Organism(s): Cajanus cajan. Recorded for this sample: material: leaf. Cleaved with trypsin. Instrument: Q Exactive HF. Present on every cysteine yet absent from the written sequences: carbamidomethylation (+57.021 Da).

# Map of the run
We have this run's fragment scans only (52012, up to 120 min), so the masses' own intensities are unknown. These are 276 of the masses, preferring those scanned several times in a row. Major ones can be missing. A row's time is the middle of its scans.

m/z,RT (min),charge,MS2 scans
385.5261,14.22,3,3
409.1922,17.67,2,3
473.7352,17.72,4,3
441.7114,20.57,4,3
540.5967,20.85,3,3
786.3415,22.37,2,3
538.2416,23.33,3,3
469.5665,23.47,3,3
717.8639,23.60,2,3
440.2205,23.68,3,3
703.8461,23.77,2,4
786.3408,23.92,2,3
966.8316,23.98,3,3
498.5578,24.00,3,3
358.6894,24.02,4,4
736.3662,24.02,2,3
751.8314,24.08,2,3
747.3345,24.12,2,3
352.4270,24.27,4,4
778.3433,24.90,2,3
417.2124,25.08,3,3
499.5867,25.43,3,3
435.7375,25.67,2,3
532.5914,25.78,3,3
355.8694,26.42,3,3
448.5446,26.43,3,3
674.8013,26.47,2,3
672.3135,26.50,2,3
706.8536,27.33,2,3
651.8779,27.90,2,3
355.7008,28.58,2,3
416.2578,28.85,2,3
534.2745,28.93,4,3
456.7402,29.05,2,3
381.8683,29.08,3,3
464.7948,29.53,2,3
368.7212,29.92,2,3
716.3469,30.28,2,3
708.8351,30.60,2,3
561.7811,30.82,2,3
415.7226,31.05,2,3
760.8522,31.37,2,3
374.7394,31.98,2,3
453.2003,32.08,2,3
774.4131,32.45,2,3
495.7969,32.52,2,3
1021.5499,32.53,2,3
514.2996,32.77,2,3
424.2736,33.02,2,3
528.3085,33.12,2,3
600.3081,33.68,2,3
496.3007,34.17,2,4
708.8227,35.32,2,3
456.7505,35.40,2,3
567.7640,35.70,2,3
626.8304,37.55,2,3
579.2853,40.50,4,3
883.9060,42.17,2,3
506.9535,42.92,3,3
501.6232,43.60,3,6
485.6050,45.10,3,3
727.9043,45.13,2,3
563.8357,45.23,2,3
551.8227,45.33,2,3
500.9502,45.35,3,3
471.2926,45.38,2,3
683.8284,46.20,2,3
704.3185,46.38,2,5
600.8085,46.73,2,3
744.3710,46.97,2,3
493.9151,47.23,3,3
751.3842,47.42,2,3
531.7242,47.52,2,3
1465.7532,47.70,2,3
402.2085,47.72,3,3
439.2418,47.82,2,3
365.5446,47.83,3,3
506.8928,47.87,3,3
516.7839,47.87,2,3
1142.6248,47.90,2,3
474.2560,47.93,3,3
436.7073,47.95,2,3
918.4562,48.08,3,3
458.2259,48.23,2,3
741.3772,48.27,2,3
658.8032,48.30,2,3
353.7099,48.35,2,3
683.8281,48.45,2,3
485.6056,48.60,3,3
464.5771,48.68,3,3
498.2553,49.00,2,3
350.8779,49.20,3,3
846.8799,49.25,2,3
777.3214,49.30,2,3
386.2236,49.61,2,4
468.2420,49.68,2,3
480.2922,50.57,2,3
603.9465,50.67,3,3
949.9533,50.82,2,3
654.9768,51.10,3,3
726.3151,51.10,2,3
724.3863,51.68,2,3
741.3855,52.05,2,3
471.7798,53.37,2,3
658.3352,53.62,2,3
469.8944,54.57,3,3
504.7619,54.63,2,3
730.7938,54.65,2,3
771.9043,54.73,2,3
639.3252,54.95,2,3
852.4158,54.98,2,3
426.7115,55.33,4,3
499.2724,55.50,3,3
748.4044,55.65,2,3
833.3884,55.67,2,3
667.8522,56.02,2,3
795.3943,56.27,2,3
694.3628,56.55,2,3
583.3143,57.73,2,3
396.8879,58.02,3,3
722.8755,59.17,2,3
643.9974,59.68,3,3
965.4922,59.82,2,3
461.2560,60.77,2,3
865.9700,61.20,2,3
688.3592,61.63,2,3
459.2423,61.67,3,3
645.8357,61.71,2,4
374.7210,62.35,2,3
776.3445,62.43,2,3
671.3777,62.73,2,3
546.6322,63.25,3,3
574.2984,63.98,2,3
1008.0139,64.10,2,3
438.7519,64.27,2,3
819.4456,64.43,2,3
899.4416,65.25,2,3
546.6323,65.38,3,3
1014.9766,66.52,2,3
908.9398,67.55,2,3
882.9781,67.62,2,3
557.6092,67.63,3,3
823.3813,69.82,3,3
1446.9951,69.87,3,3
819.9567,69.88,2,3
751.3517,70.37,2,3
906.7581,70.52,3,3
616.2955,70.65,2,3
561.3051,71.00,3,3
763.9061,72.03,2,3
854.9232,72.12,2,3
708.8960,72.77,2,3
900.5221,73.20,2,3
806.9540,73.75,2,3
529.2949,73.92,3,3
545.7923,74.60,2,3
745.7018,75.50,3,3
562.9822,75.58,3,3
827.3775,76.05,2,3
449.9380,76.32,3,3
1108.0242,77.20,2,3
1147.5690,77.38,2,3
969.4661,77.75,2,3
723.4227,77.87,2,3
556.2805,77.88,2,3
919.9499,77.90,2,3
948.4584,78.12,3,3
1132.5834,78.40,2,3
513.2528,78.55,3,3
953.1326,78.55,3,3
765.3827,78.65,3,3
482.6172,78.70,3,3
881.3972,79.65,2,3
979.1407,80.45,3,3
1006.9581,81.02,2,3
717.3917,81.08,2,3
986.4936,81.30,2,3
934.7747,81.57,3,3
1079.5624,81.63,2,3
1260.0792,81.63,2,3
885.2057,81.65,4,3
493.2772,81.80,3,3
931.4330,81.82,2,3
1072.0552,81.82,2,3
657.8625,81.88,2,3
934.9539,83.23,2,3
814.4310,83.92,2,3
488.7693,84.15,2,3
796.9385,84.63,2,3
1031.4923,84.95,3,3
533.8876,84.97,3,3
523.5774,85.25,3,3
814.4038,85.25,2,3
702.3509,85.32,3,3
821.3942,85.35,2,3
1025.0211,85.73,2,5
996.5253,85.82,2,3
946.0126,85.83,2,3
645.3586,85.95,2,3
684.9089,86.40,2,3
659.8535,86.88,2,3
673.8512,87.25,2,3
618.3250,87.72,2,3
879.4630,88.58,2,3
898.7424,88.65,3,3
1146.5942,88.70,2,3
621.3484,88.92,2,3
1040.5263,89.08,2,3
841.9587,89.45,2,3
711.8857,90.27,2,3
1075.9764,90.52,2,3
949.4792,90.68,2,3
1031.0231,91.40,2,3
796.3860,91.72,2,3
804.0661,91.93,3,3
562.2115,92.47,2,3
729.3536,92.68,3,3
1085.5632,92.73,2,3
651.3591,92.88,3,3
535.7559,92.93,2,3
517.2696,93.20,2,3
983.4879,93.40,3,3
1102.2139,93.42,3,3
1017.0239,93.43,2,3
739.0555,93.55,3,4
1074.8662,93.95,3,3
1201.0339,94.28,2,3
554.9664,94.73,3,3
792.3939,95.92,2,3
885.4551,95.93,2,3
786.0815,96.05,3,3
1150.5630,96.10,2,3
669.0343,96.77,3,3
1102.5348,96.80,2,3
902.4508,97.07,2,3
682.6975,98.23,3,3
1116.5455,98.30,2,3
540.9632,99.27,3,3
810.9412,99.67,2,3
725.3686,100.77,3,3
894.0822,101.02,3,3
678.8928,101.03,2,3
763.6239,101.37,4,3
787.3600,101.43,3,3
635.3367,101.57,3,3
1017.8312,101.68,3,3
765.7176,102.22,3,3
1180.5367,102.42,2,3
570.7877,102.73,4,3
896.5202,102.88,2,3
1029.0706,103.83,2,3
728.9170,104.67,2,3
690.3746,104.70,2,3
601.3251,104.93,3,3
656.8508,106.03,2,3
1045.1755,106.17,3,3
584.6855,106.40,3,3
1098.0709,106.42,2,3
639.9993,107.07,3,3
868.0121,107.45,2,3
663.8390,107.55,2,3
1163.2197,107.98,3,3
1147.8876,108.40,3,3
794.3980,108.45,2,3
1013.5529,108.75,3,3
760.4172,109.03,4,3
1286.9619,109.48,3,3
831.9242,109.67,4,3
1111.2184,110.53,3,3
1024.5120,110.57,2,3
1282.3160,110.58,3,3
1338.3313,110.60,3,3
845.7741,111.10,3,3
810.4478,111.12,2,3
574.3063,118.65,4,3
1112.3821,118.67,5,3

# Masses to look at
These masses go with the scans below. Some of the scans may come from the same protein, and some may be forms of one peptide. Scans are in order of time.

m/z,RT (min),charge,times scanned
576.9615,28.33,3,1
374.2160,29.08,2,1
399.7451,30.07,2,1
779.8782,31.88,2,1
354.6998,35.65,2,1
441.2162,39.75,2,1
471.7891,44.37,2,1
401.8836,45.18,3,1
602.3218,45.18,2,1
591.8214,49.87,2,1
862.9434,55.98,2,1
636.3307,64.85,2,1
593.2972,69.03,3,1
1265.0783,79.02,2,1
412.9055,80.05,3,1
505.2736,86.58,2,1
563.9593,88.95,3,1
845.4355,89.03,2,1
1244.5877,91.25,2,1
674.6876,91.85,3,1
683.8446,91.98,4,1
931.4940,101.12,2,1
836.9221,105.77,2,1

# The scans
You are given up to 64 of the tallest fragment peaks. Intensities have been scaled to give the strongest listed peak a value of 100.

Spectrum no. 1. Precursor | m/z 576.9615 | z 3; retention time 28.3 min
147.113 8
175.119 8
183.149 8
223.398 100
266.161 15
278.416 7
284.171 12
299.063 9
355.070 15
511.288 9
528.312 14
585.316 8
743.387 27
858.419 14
Fragment annotation: 147.113 y1 | 266.161 y2-H2O | 284.171 y2 | 511.288 b5-NH3 | 528.312 b5 | 585.316 y5 | 743.387 y7 | 858.419 y8
Proposed peptide: KTAQVQSQDSAGMLHK
Confidence: 0.90
Protein: Protein TSSC1 (KK1_019425, A0A151TCQ0)

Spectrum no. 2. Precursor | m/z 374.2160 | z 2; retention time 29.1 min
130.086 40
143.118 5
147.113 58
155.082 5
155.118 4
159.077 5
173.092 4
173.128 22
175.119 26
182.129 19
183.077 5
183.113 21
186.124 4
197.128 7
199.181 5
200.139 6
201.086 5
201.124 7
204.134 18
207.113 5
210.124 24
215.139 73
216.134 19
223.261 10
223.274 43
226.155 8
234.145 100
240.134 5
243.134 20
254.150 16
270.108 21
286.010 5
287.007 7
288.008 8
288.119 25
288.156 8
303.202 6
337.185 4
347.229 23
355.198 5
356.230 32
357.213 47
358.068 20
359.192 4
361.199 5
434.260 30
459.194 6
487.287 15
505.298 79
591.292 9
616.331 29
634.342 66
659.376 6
Fragment annotation: 130.086 y1-NH3 | 147.113 y1 | 159.077 int AS | 173.092 int EA-CO | 173.128 int SL-CO | 183.077 int EA-H2O | 183.113 int SL-H2O | 201.086 int EA | 201.124 int SL | 215.139 a2 | 216.134 y2-H2O | 234.145 y2 | 243.134 b2 | 270.108 int EAS-H2O | 288.119 int EAS | 288.156 int SLS | 347.229 y3 | 359.192 int ASLS | 434.260 y4 | 487.287 y5-H2O | 505.298 y5 | 616.331 y6-H2O | 634.342 y6
Proposed peptide: IEASLSK
Confidence: 0.99
Protein: Allene oxide synthase, chloroplastic (KK1_034946, A0A151RMB3)

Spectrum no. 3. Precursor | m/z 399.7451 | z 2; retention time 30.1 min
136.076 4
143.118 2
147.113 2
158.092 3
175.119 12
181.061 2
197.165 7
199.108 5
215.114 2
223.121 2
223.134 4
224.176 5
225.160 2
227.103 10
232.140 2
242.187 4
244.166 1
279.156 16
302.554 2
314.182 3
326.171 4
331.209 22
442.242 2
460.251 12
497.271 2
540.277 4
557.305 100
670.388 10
Fragment annotation: 158.092 y1-NH3 | 175.119 y1 | 199.108 int PE-CO | 215.114 y2-NH3 | 224.176 b2-H2O | 225.160 b2-NH3 | 227.103 int PE | 232.140 y2 | 242.187 b2 | 279.156 y5 2+ | 314.182 y3-NH3 | 326.171 int PEV | 331.209 y3 | 442.242 y4-H2O | 460.251 y4 | 540.277 y5-NH3 | 557.305 y5 | 670.388 y6
Proposed peptide: KLPEVGR
Confidence: 0.99
Protein: Sec-independent protein translocase protein tatA/E isogeny (KK1_011071, A0A151TXQ8)

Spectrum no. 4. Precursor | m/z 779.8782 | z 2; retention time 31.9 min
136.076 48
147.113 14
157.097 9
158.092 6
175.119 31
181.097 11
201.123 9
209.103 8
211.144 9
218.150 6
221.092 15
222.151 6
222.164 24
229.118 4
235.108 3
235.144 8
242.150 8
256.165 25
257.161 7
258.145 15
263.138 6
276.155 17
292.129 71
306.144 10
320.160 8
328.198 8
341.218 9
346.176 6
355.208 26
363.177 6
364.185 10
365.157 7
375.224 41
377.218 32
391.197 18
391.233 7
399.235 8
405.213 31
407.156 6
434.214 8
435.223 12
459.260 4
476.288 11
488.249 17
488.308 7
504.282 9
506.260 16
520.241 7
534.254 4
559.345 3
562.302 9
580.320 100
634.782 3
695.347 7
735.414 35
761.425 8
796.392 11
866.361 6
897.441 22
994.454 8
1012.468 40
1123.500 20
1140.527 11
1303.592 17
Fragment annotation: 136.076 imm. Y | 147.113 y1 | 157.097 b2 | 201.123 y2-NH3 | 218.150 y2 | 256.165 b3 | 320.160 int GVY | 355.208 y3 | 363.177 int PQH | 391.197 int VYQ | 407.156 int YQD | 434.214 int PQHA | 580.320 y5 | 695.347 y6 | 796.392 y7 | 897.441 y8 | 994.454 y9-H2O | 1012.468 y9 | 1123.500 y10-NH3 | 1140.527 y10 | 1303.592 y11
Proposed peptide: VGVYQDTTDPQHAK
Confidence: 0.99
Protein: Allene oxide synthase, chloroplastic (KK1_034946, A0A151RMB3)

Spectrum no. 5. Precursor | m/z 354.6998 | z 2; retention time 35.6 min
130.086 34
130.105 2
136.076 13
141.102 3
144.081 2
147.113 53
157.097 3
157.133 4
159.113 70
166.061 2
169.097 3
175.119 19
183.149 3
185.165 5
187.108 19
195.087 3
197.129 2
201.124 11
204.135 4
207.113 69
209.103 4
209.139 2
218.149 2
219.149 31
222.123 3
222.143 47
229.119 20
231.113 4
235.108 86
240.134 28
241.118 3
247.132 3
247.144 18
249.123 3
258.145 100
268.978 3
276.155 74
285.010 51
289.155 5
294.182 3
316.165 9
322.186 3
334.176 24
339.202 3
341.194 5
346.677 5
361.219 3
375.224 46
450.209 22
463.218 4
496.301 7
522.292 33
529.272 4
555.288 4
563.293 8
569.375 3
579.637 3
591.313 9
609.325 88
Fragment annotation: nothing assigned
Proposed peptide: unidentified

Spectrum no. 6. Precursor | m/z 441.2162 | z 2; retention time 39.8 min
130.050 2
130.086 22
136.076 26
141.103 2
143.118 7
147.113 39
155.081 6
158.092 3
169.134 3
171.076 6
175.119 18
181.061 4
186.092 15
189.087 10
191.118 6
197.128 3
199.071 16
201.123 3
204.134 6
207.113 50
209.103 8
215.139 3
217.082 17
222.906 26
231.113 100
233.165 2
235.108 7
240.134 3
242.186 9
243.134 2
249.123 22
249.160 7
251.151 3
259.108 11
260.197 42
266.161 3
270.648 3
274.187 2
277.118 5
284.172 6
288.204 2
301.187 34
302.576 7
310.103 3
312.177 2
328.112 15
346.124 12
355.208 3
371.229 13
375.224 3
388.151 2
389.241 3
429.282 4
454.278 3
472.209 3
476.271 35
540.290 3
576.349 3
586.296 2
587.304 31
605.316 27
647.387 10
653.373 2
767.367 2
Fragment annotation: 130.086 y1-NH3 | 147.113 y1 | 242.186 y2-H2O | 249.123 a2 | 259.108 b2-H2O | 260.197 y2 | 277.118 b2 | 328.112 int ESE-H2O | 346.124 int ESE | 371.229 y3-H2O | 388.151 b3-H2O | 389.241 y3 | 476.271 y4 | 587.304 y5-H2O | 605.316 y5
Proposed peptide: EFESELK
Confidence: 0.95
Lower-ranked matches: EFESEIK, probability 0.05
The sequence fits with Ile and with Leu.
Protein: Sec-independent protein translocase protein tatA/E isogeny (KK1_011071, A0A151TXQ8)

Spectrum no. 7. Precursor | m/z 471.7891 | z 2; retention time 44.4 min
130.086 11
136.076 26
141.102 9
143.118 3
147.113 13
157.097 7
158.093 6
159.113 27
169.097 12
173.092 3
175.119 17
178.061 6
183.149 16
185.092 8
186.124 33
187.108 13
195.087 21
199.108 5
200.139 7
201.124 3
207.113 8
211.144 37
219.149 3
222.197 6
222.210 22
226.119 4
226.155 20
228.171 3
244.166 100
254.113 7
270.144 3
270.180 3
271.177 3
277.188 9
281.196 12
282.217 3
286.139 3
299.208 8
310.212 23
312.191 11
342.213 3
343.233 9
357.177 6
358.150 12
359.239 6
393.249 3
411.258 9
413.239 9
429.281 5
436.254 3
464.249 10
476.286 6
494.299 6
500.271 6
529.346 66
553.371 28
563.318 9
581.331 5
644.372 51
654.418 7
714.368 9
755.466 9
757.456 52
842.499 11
Fragment annotation: 130.086 y1-NH3 | 147.113 y1 | 159.113 a2 | 169.097 b2-H2O | 187.108 b2 | 226.155 y2-H2O | 244.166 y2 | 270.144 b3-H2O | 277.188 y5 2+ | 310.212 int PLV | 312.191 int TPL | 343.233 y3 | 411.258 int TPLV | 413.239 y8-NH3 2+ | 553.371 y5 | 581.331 b6-H2O | 654.418 y6 | 755.466 y7 | 842.499 y8
Proposed peptide: VSTTPLVPK isolated at M+1
Confidence: 0.99
Protein: Aspartic proteinase-like protein 2 (KK1_007241, A0A151U5G9)

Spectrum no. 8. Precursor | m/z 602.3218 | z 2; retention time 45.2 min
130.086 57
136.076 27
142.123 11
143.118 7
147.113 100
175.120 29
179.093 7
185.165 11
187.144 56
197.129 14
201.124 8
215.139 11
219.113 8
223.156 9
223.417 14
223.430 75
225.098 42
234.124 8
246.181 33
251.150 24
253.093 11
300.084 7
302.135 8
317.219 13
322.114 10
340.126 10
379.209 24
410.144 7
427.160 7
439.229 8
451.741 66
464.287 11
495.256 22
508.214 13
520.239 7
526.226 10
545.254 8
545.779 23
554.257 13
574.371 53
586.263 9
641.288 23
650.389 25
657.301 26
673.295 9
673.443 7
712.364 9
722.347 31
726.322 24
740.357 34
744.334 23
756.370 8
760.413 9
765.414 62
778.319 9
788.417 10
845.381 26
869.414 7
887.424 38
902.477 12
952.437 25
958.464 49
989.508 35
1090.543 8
Fragment annotation: 130.086 y1-NH3 | 147.113 y1 | 187.144 a2 | 197.129 b2-H2O | 215.139 b2 | 219.113 int FA | 225.098 int SH | 246.181 y2 | 253.093 int HD | 302.135 int DSV | 317.219 y3 | 322.114 int SHD-H2O | 340.126 int SHD | 427.160 int SHDS | 439.229 b4 | 451.741 y8 2+ | 464.287 y4 | 495.256 y9 2+ | 545.779 y10 2+ | 554.257 b5 | 641.288 b6 | 650.389 y6 | 712.364 a7 | 722.347 b7-H2O | 740.357 b7 | 765.414 y7 | 869.414 b8-H2O | 887.424 b8 | 902.477 y8 | 958.464 b9 | 989.508 y9 | 1090.543 y10
Proposed peptide: LTSHDSVFAVK
Confidence: 0.99
Protein: Allene oxide synthase, chloroplastic (KK1_034946, A0A151RMB3)

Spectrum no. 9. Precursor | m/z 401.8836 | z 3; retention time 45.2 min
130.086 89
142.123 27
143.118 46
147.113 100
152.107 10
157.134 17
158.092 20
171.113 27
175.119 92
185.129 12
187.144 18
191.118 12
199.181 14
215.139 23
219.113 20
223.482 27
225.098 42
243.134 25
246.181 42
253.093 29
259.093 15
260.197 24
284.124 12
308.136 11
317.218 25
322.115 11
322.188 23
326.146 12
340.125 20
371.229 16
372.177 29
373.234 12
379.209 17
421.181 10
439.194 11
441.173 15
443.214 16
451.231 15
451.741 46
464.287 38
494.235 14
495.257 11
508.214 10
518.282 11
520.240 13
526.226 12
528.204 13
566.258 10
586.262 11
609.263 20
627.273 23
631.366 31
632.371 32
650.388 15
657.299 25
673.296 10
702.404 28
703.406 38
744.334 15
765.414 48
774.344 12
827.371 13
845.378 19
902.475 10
Same neutral mass as scan 8, in a different charge state and at about the same time. Recurring here: scan 8's y2, y3, y4, y6, y7, y8, y8 2+ and y9 2+.
Fragment annotation: 130.086 y1-NH3 | 147.113 y1 | 187.144 a2 | 215.139 b2 | 246.181 y2 | 308.136 int TSH-H2O | 317.218 y3 | 322.115 int SHD-H2O | 326.146 int TSH | 340.125 int SHD | 439.194 int HDSV | 441.173 int TSHD | 451.741 y8 2+ | 464.287 y4 | 495.257 y9 2+ | 632.371 y6-H2O | 650.388 y6 | 765.414 y7 | 902.475 y8
Proposed peptide: LTSHDSVFAVK
Confidence: 0.99
Protein: Allene oxide synthase, chloroplastic (KK1_034946, A0A151RMB3)

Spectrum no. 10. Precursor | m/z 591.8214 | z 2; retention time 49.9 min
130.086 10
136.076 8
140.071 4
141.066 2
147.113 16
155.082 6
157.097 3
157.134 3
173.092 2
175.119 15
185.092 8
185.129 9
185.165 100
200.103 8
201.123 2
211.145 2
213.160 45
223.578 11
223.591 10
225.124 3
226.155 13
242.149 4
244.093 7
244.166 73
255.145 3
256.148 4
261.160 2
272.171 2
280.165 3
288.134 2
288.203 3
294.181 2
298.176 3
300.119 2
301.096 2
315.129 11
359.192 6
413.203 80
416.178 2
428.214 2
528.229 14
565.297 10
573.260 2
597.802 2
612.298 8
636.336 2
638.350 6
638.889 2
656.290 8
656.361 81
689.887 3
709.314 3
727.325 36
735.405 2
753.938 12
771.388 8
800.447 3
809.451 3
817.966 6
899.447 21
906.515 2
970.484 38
Fragment annotation: 130.086 y1-NH3 | 147.113 y1 | 157.097 int PS-CO | 157.134 int LA-CO | 185.092 int PS | 185.129 int LA | 185.165 a2 | 200.103 int AGA | 201.123 int SL | 213.160 b2 | 226.155 y2-H2O | 242.149 int LAG | 244.093 int GAD | 244.166 y2 | 280.165 int PSL-H2O | 298.176 int PSL | 300.119 int DPS | 315.129 int AGAD | 359.192 y3 | 413.203 y8-NH3 2+ | 638.350 y6-H2O | 656.361 y6 | 771.388 y7 | 899.447 y9 | 970.484 y10
Proposed peptide: VLAGADPSLDPK
Confidence: 0.99
Protein: Allene oxide synthase, chloroplastic (KK1_034946, A0A151RMB3)

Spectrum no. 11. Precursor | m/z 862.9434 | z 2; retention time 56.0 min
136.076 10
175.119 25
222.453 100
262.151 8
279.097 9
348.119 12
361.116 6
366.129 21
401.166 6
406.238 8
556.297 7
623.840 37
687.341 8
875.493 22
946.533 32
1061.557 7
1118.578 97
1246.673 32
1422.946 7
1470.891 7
Fragment annotation: 136.076 imm. Y | 175.119 y1 | 279.097 b2 | 348.119 b3-H2O | 366.129 b3 | 623.840 y12 2+ | 875.493 y8 | 946.533 y9 | 1061.557 y10 | 1118.578 y11 | 1246.673 y12
Proposed peptide: YDSIKGDASSITALQR
Confidence: 0.99
Protein: Allene oxide synthase, chloroplastic (KK1_034946, A0A151RMB3)

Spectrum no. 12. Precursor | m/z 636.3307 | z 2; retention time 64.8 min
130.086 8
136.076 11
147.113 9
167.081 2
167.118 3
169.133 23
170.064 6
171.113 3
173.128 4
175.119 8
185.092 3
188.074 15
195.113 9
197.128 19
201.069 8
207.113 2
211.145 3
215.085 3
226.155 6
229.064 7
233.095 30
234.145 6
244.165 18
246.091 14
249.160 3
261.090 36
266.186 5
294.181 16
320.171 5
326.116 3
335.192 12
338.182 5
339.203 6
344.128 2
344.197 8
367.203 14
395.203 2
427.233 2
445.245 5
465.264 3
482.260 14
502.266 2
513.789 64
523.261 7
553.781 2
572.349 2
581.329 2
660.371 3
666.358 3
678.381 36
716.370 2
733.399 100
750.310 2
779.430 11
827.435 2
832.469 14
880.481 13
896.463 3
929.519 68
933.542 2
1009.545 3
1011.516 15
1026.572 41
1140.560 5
Fragment annotation: 136.076 imm. Y | 167.118 int PP-CO | 169.133 int PV-CO | 175.119 y1 | 195.113 int PP | 197.128 int PV | 211.145 int PL | 229.064 b2-NH3 | 246.091 b2 | 294.181 int PPV | 326.116 b3-NH3 | 339.203 int PLQ | 367.203 y6 2+ | 395.203 y3 | 465.264 y8 2+ | 502.266 int PLQY | 513.789 y9 2+ | 523.261 y4 | 716.370 y6-NH3 | 733.399 y6 | 832.469 y7 | 929.519 y8 | 1009.545 y9-NH3 | 1026.572 y9
Proposed peptide: MNPPVPLQYGR
Confidence: 0.98
Protein: Allene oxide synthase, chloroplastic (KK1_034946, A0A151RMB3)

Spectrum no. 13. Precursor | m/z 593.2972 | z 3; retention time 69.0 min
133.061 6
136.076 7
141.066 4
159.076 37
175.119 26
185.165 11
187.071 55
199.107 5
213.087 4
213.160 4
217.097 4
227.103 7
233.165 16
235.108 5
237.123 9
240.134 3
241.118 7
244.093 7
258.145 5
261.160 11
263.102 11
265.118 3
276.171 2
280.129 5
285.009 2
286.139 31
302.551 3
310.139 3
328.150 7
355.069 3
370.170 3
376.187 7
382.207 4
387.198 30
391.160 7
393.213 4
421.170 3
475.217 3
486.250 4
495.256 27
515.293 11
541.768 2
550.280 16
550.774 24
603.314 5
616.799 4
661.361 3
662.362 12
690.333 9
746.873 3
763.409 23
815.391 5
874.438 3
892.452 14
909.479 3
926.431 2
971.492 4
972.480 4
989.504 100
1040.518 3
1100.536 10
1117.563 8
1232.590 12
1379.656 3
Fragment annotation: 159.076 a2 | 175.119 y1 | 185.165 int VI-CO | 187.071 b2 | 199.107 int PE-CO | 213.087 int PD | 213.160 int VI | 227.103 int PE | 233.165 int IF-CO | 235.108 int FD-CO | 244.093 int DQ | 258.145 a3 | 261.160 int IF | 263.102 int FD | 276.171 int FK | 286.139 b3 | 310.139 int PET-H2O | 328.150 int PET | 370.170 y3-NH3 | 376.187 int IFD | 382.207 y6 2+ | 387.198 y3 | 391.160 int FDQ | 475.217 int PETF | 486.250 y8-H2O 2+ | 495.256 y8 2+ | 515.293 y4 | 550.280 y9-H2O 2+ | 550.774 y9-NH3 2+ | 603.314 int PETFK | 616.799 y10 2+ | 662.362 y5 | 690.333 y11 2+ | 746.873 y12 2+ | 763.409 y6 | 874.438 y7-H2O | 892.452 y7 | 971.492 y8-H2O | 972.480 y8-NH3 | 989.504 y8 | 1100.536 y9-NH3 | 1117.563 y9 | 1232.590 y10 | 1379.656 y11
Proposed peptide: DAVIFDQPETFKPDR
Confidence: 0.99
Protein: Allene oxide synthase, chloroplastic (KK1_034946, A0A151RMB3)

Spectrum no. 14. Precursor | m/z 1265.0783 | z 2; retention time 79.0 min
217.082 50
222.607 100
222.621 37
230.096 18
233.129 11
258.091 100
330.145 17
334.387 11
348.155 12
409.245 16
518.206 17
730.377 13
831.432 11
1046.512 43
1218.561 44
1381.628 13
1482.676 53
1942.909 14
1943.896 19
Fragment annotation: 217.082 b2 | 230.096 int PC-CO | 258.091 int PC | 330.145 int PYS-H2O | 348.155 int PYS | 409.245 y3 | 518.206 int PCPY | 730.377 y6 | 831.432 y7 | 1046.512 y10 | 1218.561 y12 | 1381.628 y13 | 1482.676 y14 | 1942.909 y18 | 1943.896 y18 iso1
Proposed peptide: SEIPCPYSITYGDGSATTGYYVK
Confidence: 0.90
Protein: Aspartic proteinase-like protein 2 (KK1_007241, A0A151U5G9)

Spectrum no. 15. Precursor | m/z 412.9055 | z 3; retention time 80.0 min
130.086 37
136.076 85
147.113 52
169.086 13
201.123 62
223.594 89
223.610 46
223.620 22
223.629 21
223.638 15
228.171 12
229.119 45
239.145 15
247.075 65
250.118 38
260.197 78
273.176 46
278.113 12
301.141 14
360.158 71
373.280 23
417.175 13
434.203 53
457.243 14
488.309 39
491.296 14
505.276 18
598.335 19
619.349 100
Fragment annotation: 130.086 y1-NH3 | 136.076 imm. Y | 147.113 y1 | 228.171 b2 | 260.197 y2 | 360.158 int IMD | 373.280 y3 | 488.309 y4 | 505.276 b4 | 619.349 y5
Proposed peptide: VKNYIMDILK
Confidence: 0.99
Protein: Allene oxide synthase, chloroplastic (KK1_034946, A0A151RMB3)

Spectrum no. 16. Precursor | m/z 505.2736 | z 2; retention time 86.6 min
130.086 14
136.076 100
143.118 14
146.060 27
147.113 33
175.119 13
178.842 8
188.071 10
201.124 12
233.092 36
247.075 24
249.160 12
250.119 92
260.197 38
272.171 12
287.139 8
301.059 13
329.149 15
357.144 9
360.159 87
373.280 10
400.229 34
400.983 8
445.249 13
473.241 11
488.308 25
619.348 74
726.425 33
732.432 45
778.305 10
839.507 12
Relative to scan 15, the neutral mass is about 227.16 Da lighter. Recurring here: scan 15's y1, y2, y3, y4 and y5.
Fragment annotation: 130.086 y1-NH3 | 136.076 imm. Y | 147.113 y1 | 247.075 int MD | 250.119 a2 | 260.197 y2 | 360.159 int IMD | 373.280 y3 | 473.241 int IMDI | 488.308 y4 | 619.348 y5 | 732.432 y6
Proposed peptide: NYIMDILK
Confidence: 0.99
Protein: Allene oxide synthase, chloroplastic (KK1_034946, A0A151RMB3)

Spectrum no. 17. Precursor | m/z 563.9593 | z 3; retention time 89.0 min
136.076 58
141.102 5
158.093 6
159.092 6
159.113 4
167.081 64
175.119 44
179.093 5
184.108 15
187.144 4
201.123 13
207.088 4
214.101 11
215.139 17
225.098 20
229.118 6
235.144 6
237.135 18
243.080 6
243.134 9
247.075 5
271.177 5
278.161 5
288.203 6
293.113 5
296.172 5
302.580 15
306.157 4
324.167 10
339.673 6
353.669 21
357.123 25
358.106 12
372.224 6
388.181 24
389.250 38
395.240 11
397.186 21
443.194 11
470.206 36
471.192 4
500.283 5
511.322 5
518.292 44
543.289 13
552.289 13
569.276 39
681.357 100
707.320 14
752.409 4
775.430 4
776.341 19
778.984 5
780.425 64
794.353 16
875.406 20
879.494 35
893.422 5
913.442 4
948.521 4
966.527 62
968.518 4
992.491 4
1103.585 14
Fragment annotation: 136.076 imm. Y | 158.093 y1-NH3 | 175.119 y1 | 187.144 int TL-CO | 201.123 int DL-CO | 207.088 int HS-H2O | 215.139 int TL | 225.098 int HS | 229.118 int DL | 237.135 int VH | 243.080 b2-NH3 | 247.075 int MD | 271.177 y2-NH3 | 288.203 y2 | 293.113 int YE | 306.157 int VHS-H2O | 324.167 int VHS | 353.669 b6-H2O 2+ | 357.123 b3-H2O | 358.106 b3-NH3 | 372.224 y3-NH3 | 389.250 y3 | 397.186 b7-H2O 2+ | 470.206 b4-H2O | 471.192 b4-NH3 | 500.283 y4-H2O | 518.292 y4 | 543.289 y9-H2O 2+ | 569.276 b5-H2O | 681.357 y5 | 707.320 b6-NH3 | 780.425 y6 | 794.353 b7-NH3 | 879.494 y7 | 893.422 b8-NH3 | 948.521 y8-H2O | 966.527 y8 | 992.491 b9-NH3 | 1103.585 y9
Proposed peptide: QMDLVHSVVYETLR
Confidence: 0.99
Protein: Allene oxide synthase, chloroplastic (KK1_034946, A0A151RMB3)

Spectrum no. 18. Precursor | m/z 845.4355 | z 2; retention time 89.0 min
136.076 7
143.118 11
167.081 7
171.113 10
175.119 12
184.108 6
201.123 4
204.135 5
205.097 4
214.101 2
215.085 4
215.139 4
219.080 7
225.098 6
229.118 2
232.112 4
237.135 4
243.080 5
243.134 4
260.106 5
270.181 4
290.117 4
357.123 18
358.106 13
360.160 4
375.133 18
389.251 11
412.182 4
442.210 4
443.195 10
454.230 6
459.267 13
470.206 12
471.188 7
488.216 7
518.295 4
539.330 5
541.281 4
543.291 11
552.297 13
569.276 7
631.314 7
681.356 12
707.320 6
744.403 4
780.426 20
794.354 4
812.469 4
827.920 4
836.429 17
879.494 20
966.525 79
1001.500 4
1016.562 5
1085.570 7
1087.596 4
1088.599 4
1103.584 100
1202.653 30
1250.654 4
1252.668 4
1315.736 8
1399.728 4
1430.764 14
The same neutral mass as scan 17, in a different charge state and at about the same time. The peaks in common include that scan's y1, y3, y4, y5, y6, y7, y8 and y9.
Fragment annotation: 136.076 imm. Y | 175.119 y1 | 201.123 int DL-CO | 215.139 int TL | 225.098 int HS | 229.118 int DL | 232.112 a2 | 237.135 int VH | 243.080 b2-NH3 | 260.106 b2 | 357.123 b3-H2O | 358.106 b3-NH3 | 360.160 int MDL | 375.133 b3 | 389.251 y3 | 470.206 b4-H2O | 471.188 b4-NH3 | 488.216 b4 | 518.295 y4 | 543.291 y9-H2O 2+ | 552.297 y9 2+ | 569.276 b5-H2O | 681.356 y5 | 707.320 b6-NH3 | 780.426 y6 | 794.354 b7-NH3 | 836.429 precursor-H2O 2+ | 879.494 y7 | 966.525 y8 | 1085.570 y9-H2O | 1103.584 y9 | 1202.653 y10 | 1315.736 y11 | 1430.764 y12
Proposed peptide: QMDLVHSVVYETLR
Confidence: 0.99
Protein: Allene oxide synthase, chloroplastic (KK1_034946, A0A151RMB3)

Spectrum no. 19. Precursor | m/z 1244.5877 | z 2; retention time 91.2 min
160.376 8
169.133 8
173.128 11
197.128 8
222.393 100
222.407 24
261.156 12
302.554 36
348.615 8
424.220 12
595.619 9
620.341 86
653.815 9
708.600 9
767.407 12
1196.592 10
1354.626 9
Fragment annotation: 173.128 a2 | 261.156 y2 | 424.220 y3 | 620.341 y5 | 767.407 y6 | 1196.592 y11
Proposed peptide: SILNNDDLYNEAASEAFPVYNK isolated at M+1
Confidence: 0.60
Lower-ranked matches: something else, probability 0.40
Protein: F-actin-capping protein subunit alpha (KK1_010450, A0A151TW15), if the peptide is right

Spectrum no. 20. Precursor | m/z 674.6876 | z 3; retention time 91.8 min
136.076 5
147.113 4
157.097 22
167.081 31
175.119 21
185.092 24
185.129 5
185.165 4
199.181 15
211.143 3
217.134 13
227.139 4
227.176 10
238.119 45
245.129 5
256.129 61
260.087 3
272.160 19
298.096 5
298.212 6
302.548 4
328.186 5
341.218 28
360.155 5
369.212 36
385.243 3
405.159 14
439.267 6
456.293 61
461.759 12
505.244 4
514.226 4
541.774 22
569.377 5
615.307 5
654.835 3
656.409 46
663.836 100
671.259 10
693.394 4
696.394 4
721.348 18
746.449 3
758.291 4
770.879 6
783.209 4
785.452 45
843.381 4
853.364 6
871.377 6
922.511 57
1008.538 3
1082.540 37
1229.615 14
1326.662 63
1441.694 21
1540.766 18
Fragment annotation: nothing assigned
Proposed peptide: unassigned

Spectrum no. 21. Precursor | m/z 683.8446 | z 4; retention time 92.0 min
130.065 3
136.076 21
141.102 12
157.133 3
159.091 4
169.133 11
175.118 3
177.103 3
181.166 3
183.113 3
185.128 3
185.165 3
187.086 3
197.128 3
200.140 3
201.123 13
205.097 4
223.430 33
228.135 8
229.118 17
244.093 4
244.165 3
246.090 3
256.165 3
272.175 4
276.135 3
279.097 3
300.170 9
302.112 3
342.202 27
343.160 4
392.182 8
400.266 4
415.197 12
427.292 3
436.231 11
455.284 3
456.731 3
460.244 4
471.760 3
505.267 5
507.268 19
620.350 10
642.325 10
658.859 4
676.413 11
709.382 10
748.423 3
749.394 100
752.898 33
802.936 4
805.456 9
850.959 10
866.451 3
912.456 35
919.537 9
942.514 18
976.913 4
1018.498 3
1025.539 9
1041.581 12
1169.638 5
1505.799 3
Fragment annotation: 136.076 imm. Y | 159.091 imm. W | 244.165 y2 | 272.175 a2 | 300.170 b2 | 343.160 int DIN | 400.266 y3 | 415.197 b3 | 471.760 y7 2+ | 642.325 b5 | 658.859 y10 2+ | 676.413 y5 | 709.382 y11 2+ | 805.456 y6 | 942.514 y7 | 1041.581 y8 | 1169.638 y9
Proposed peptide: LWDINM(+15.99)DSGPVATFQVHEYLRPK
Confidence: 0.98
Protein: Serine/threonine-protein phosphatase 2A 55 kDa regulatory subunit B (KK1_013768, A0A151SUC3)

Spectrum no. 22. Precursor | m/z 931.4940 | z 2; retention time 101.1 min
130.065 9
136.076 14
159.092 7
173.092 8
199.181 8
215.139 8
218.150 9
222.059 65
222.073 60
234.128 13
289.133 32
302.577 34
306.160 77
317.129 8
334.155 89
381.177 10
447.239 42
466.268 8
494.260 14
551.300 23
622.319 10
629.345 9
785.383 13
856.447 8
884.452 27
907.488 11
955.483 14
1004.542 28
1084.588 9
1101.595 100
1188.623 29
Fragment annotation: 136.076 imm. Y | 159.092 imm. W | 218.150 y2 | 306.160 a2 | 334.155 b2 | 381.177 int PPGE | 447.239 b3 | 494.260 y9-NH3 2+ | 551.300 y10 2+ | 622.319 int PPGEIQ | 907.488 y8 | 1004.542 y9 | 1101.595 y10 | 1188.623 y11
Proposed peptide: WFLLNSPPGEIQYVAK
Confidence: 0.90
Protein: F-actin-capping protein subunit alpha (KK1_010450, A0A151TW15)

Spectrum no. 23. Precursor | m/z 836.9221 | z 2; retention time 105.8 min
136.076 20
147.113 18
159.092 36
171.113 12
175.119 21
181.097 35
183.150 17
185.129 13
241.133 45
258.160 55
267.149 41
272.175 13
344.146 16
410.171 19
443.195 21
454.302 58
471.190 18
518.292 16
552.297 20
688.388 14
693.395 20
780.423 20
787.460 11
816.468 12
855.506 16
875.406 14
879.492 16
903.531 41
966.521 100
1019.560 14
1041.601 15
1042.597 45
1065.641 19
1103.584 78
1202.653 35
Against scan 17, the neutral mass is about 17.03 Da lighter. The peaks in common include that scan's y1, y4, y6, y7, y8 and y9.
Fragment annotation: 136.076 imm. Y | 175.119 y1 | 443.195 a4 | 471.190 b4 | 518.292 y4 | 552.297 y9 2+ | 780.423 y6 | 875.406 b8-H2O | 879.492 y7 | 966.521 y8 | 1103.584 y9 | 1202.653 y10
Proposed peptide: (-17.03)-QMDLVHSVVYETLR
Confidence: 0.99
Protein: Allene oxide synthase, chloroplastic (KK1_034946, A0A151RMB3)

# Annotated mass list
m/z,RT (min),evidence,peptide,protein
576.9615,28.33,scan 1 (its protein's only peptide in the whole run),KTAQVQSQDSAGMLHK,Protein TSSC1 (A0A151TCQ0) (rests on one peptide)
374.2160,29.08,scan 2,IEASLSK,"Allene oxide synthase, chloroplastic (A0A151RMB3)"
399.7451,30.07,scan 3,KLPEVGR,Sec-independent protein translocase protein tatA/E isogeny (A0A151TXQ8)
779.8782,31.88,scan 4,VGVYQDTTDPQHAK,"Allene oxide synthase, chloroplastic (A0A151RMB3)"
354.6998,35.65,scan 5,not assigned,-
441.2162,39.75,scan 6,EFESELK,Sec-independent protein translocase protein tatA/E isogeny (A0A151TXQ8)
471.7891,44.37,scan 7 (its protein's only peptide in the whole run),VSTTPLVPK isolated at M+1,Aspartic proteinase-like protein 2 (A0A151U5G9) (rests on one peptide)
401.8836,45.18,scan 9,LTSHDSVFAVK,"Allene oxide synthase, chloroplastic (A0A151RMB3)"
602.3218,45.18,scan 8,LTSHDSVFAVK,"Allene oxide synthase, chloroplastic (A0A151RMB3)"
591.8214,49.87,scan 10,VLAGADPSLDPK,"Allene oxide synthase, chloroplastic (A0A151RMB3)"
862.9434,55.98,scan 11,YDSIKGDASSITALQR,"Allene oxide synthase, chloroplastic (A0A151RMB3)"
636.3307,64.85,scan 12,MNPPVPLQYGR,"Allene oxide synthase, chloroplastic (A0A151RMB3)"
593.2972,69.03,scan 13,DAVIFDQPETFKPDR,"Allene oxide synthase, chloroplastic (A0A151RMB3)"
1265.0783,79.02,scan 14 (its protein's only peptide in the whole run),SEIPCPYSITYGDGSATTGYYVK,Aspartic proteinase-like protein 2 (A0A151U5G9) (rests on one peptide)
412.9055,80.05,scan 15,VKNYIMDILK,"Allene oxide synthase, chloroplastic (A0A151RMB3)"
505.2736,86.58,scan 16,NYIMDILK,"Allene oxide synthase, chloroplastic (A0A151RMB3)"
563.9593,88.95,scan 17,QMDLVHSVVYETLR,"Allene oxide synthase, chloroplastic (A0A151RMB3)"
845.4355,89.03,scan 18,QMDLVHSVVYETLR,"Allene oxide synthase, chloroplastic (A0A151RMB3)"
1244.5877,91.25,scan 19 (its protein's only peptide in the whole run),SILNNDDLYNEAASEAFPVYNK isolated at M+1 (uncertain),"F-actin-capping protein subunit alpha (A0A151TW15), if the peptide is right (rests on one peptide)"
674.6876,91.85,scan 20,not assigned,-
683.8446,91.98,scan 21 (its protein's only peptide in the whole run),LWDINM(+15.99)DSGPVATFQVHEYLRPK,Serine/threonine-protein phosphatase 2A 55 kDa regulatory subunit B (A0A151SUC3) (rests on one peptide)
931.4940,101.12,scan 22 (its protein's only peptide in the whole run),WFLLNSPPGEIQYVAK,F-actin-capping protein subunit alpha (A0A151TW15) (rests on one peptide)
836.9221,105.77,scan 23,(-17.03)-QMDLVHSVVYETLR,"Allene oxide synthase, chloroplastic (A0A151RMB3)"

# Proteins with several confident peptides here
- Scans 2, 4, 8, 9, 10, 11, 12, 13, 15, 16, 17, 18 and 23: 10 peptides of Allene oxide synthase, chloroplastic (KK1_034946, A0A151RMB3). These scans cover residues 120-143, 164-170, 191-202, 333-357, 364-374, 389-403 and 455-470 of its 472 residues.
- Scans 3 and 6: 2 peptides of Sec-independent protein translocase protein tatA/E isogeny (KK1_011071, A0A151TXQ8). These scans cover residues 88-94 and 109-115 of its 143 residues.
- Scans 7 and 14: 2 peptides of Aspartic proteinase-like protein 2 (KK1_007241, A0A151U5G9). These scans cover residues 148-170 and 261-269 of its 475 residues.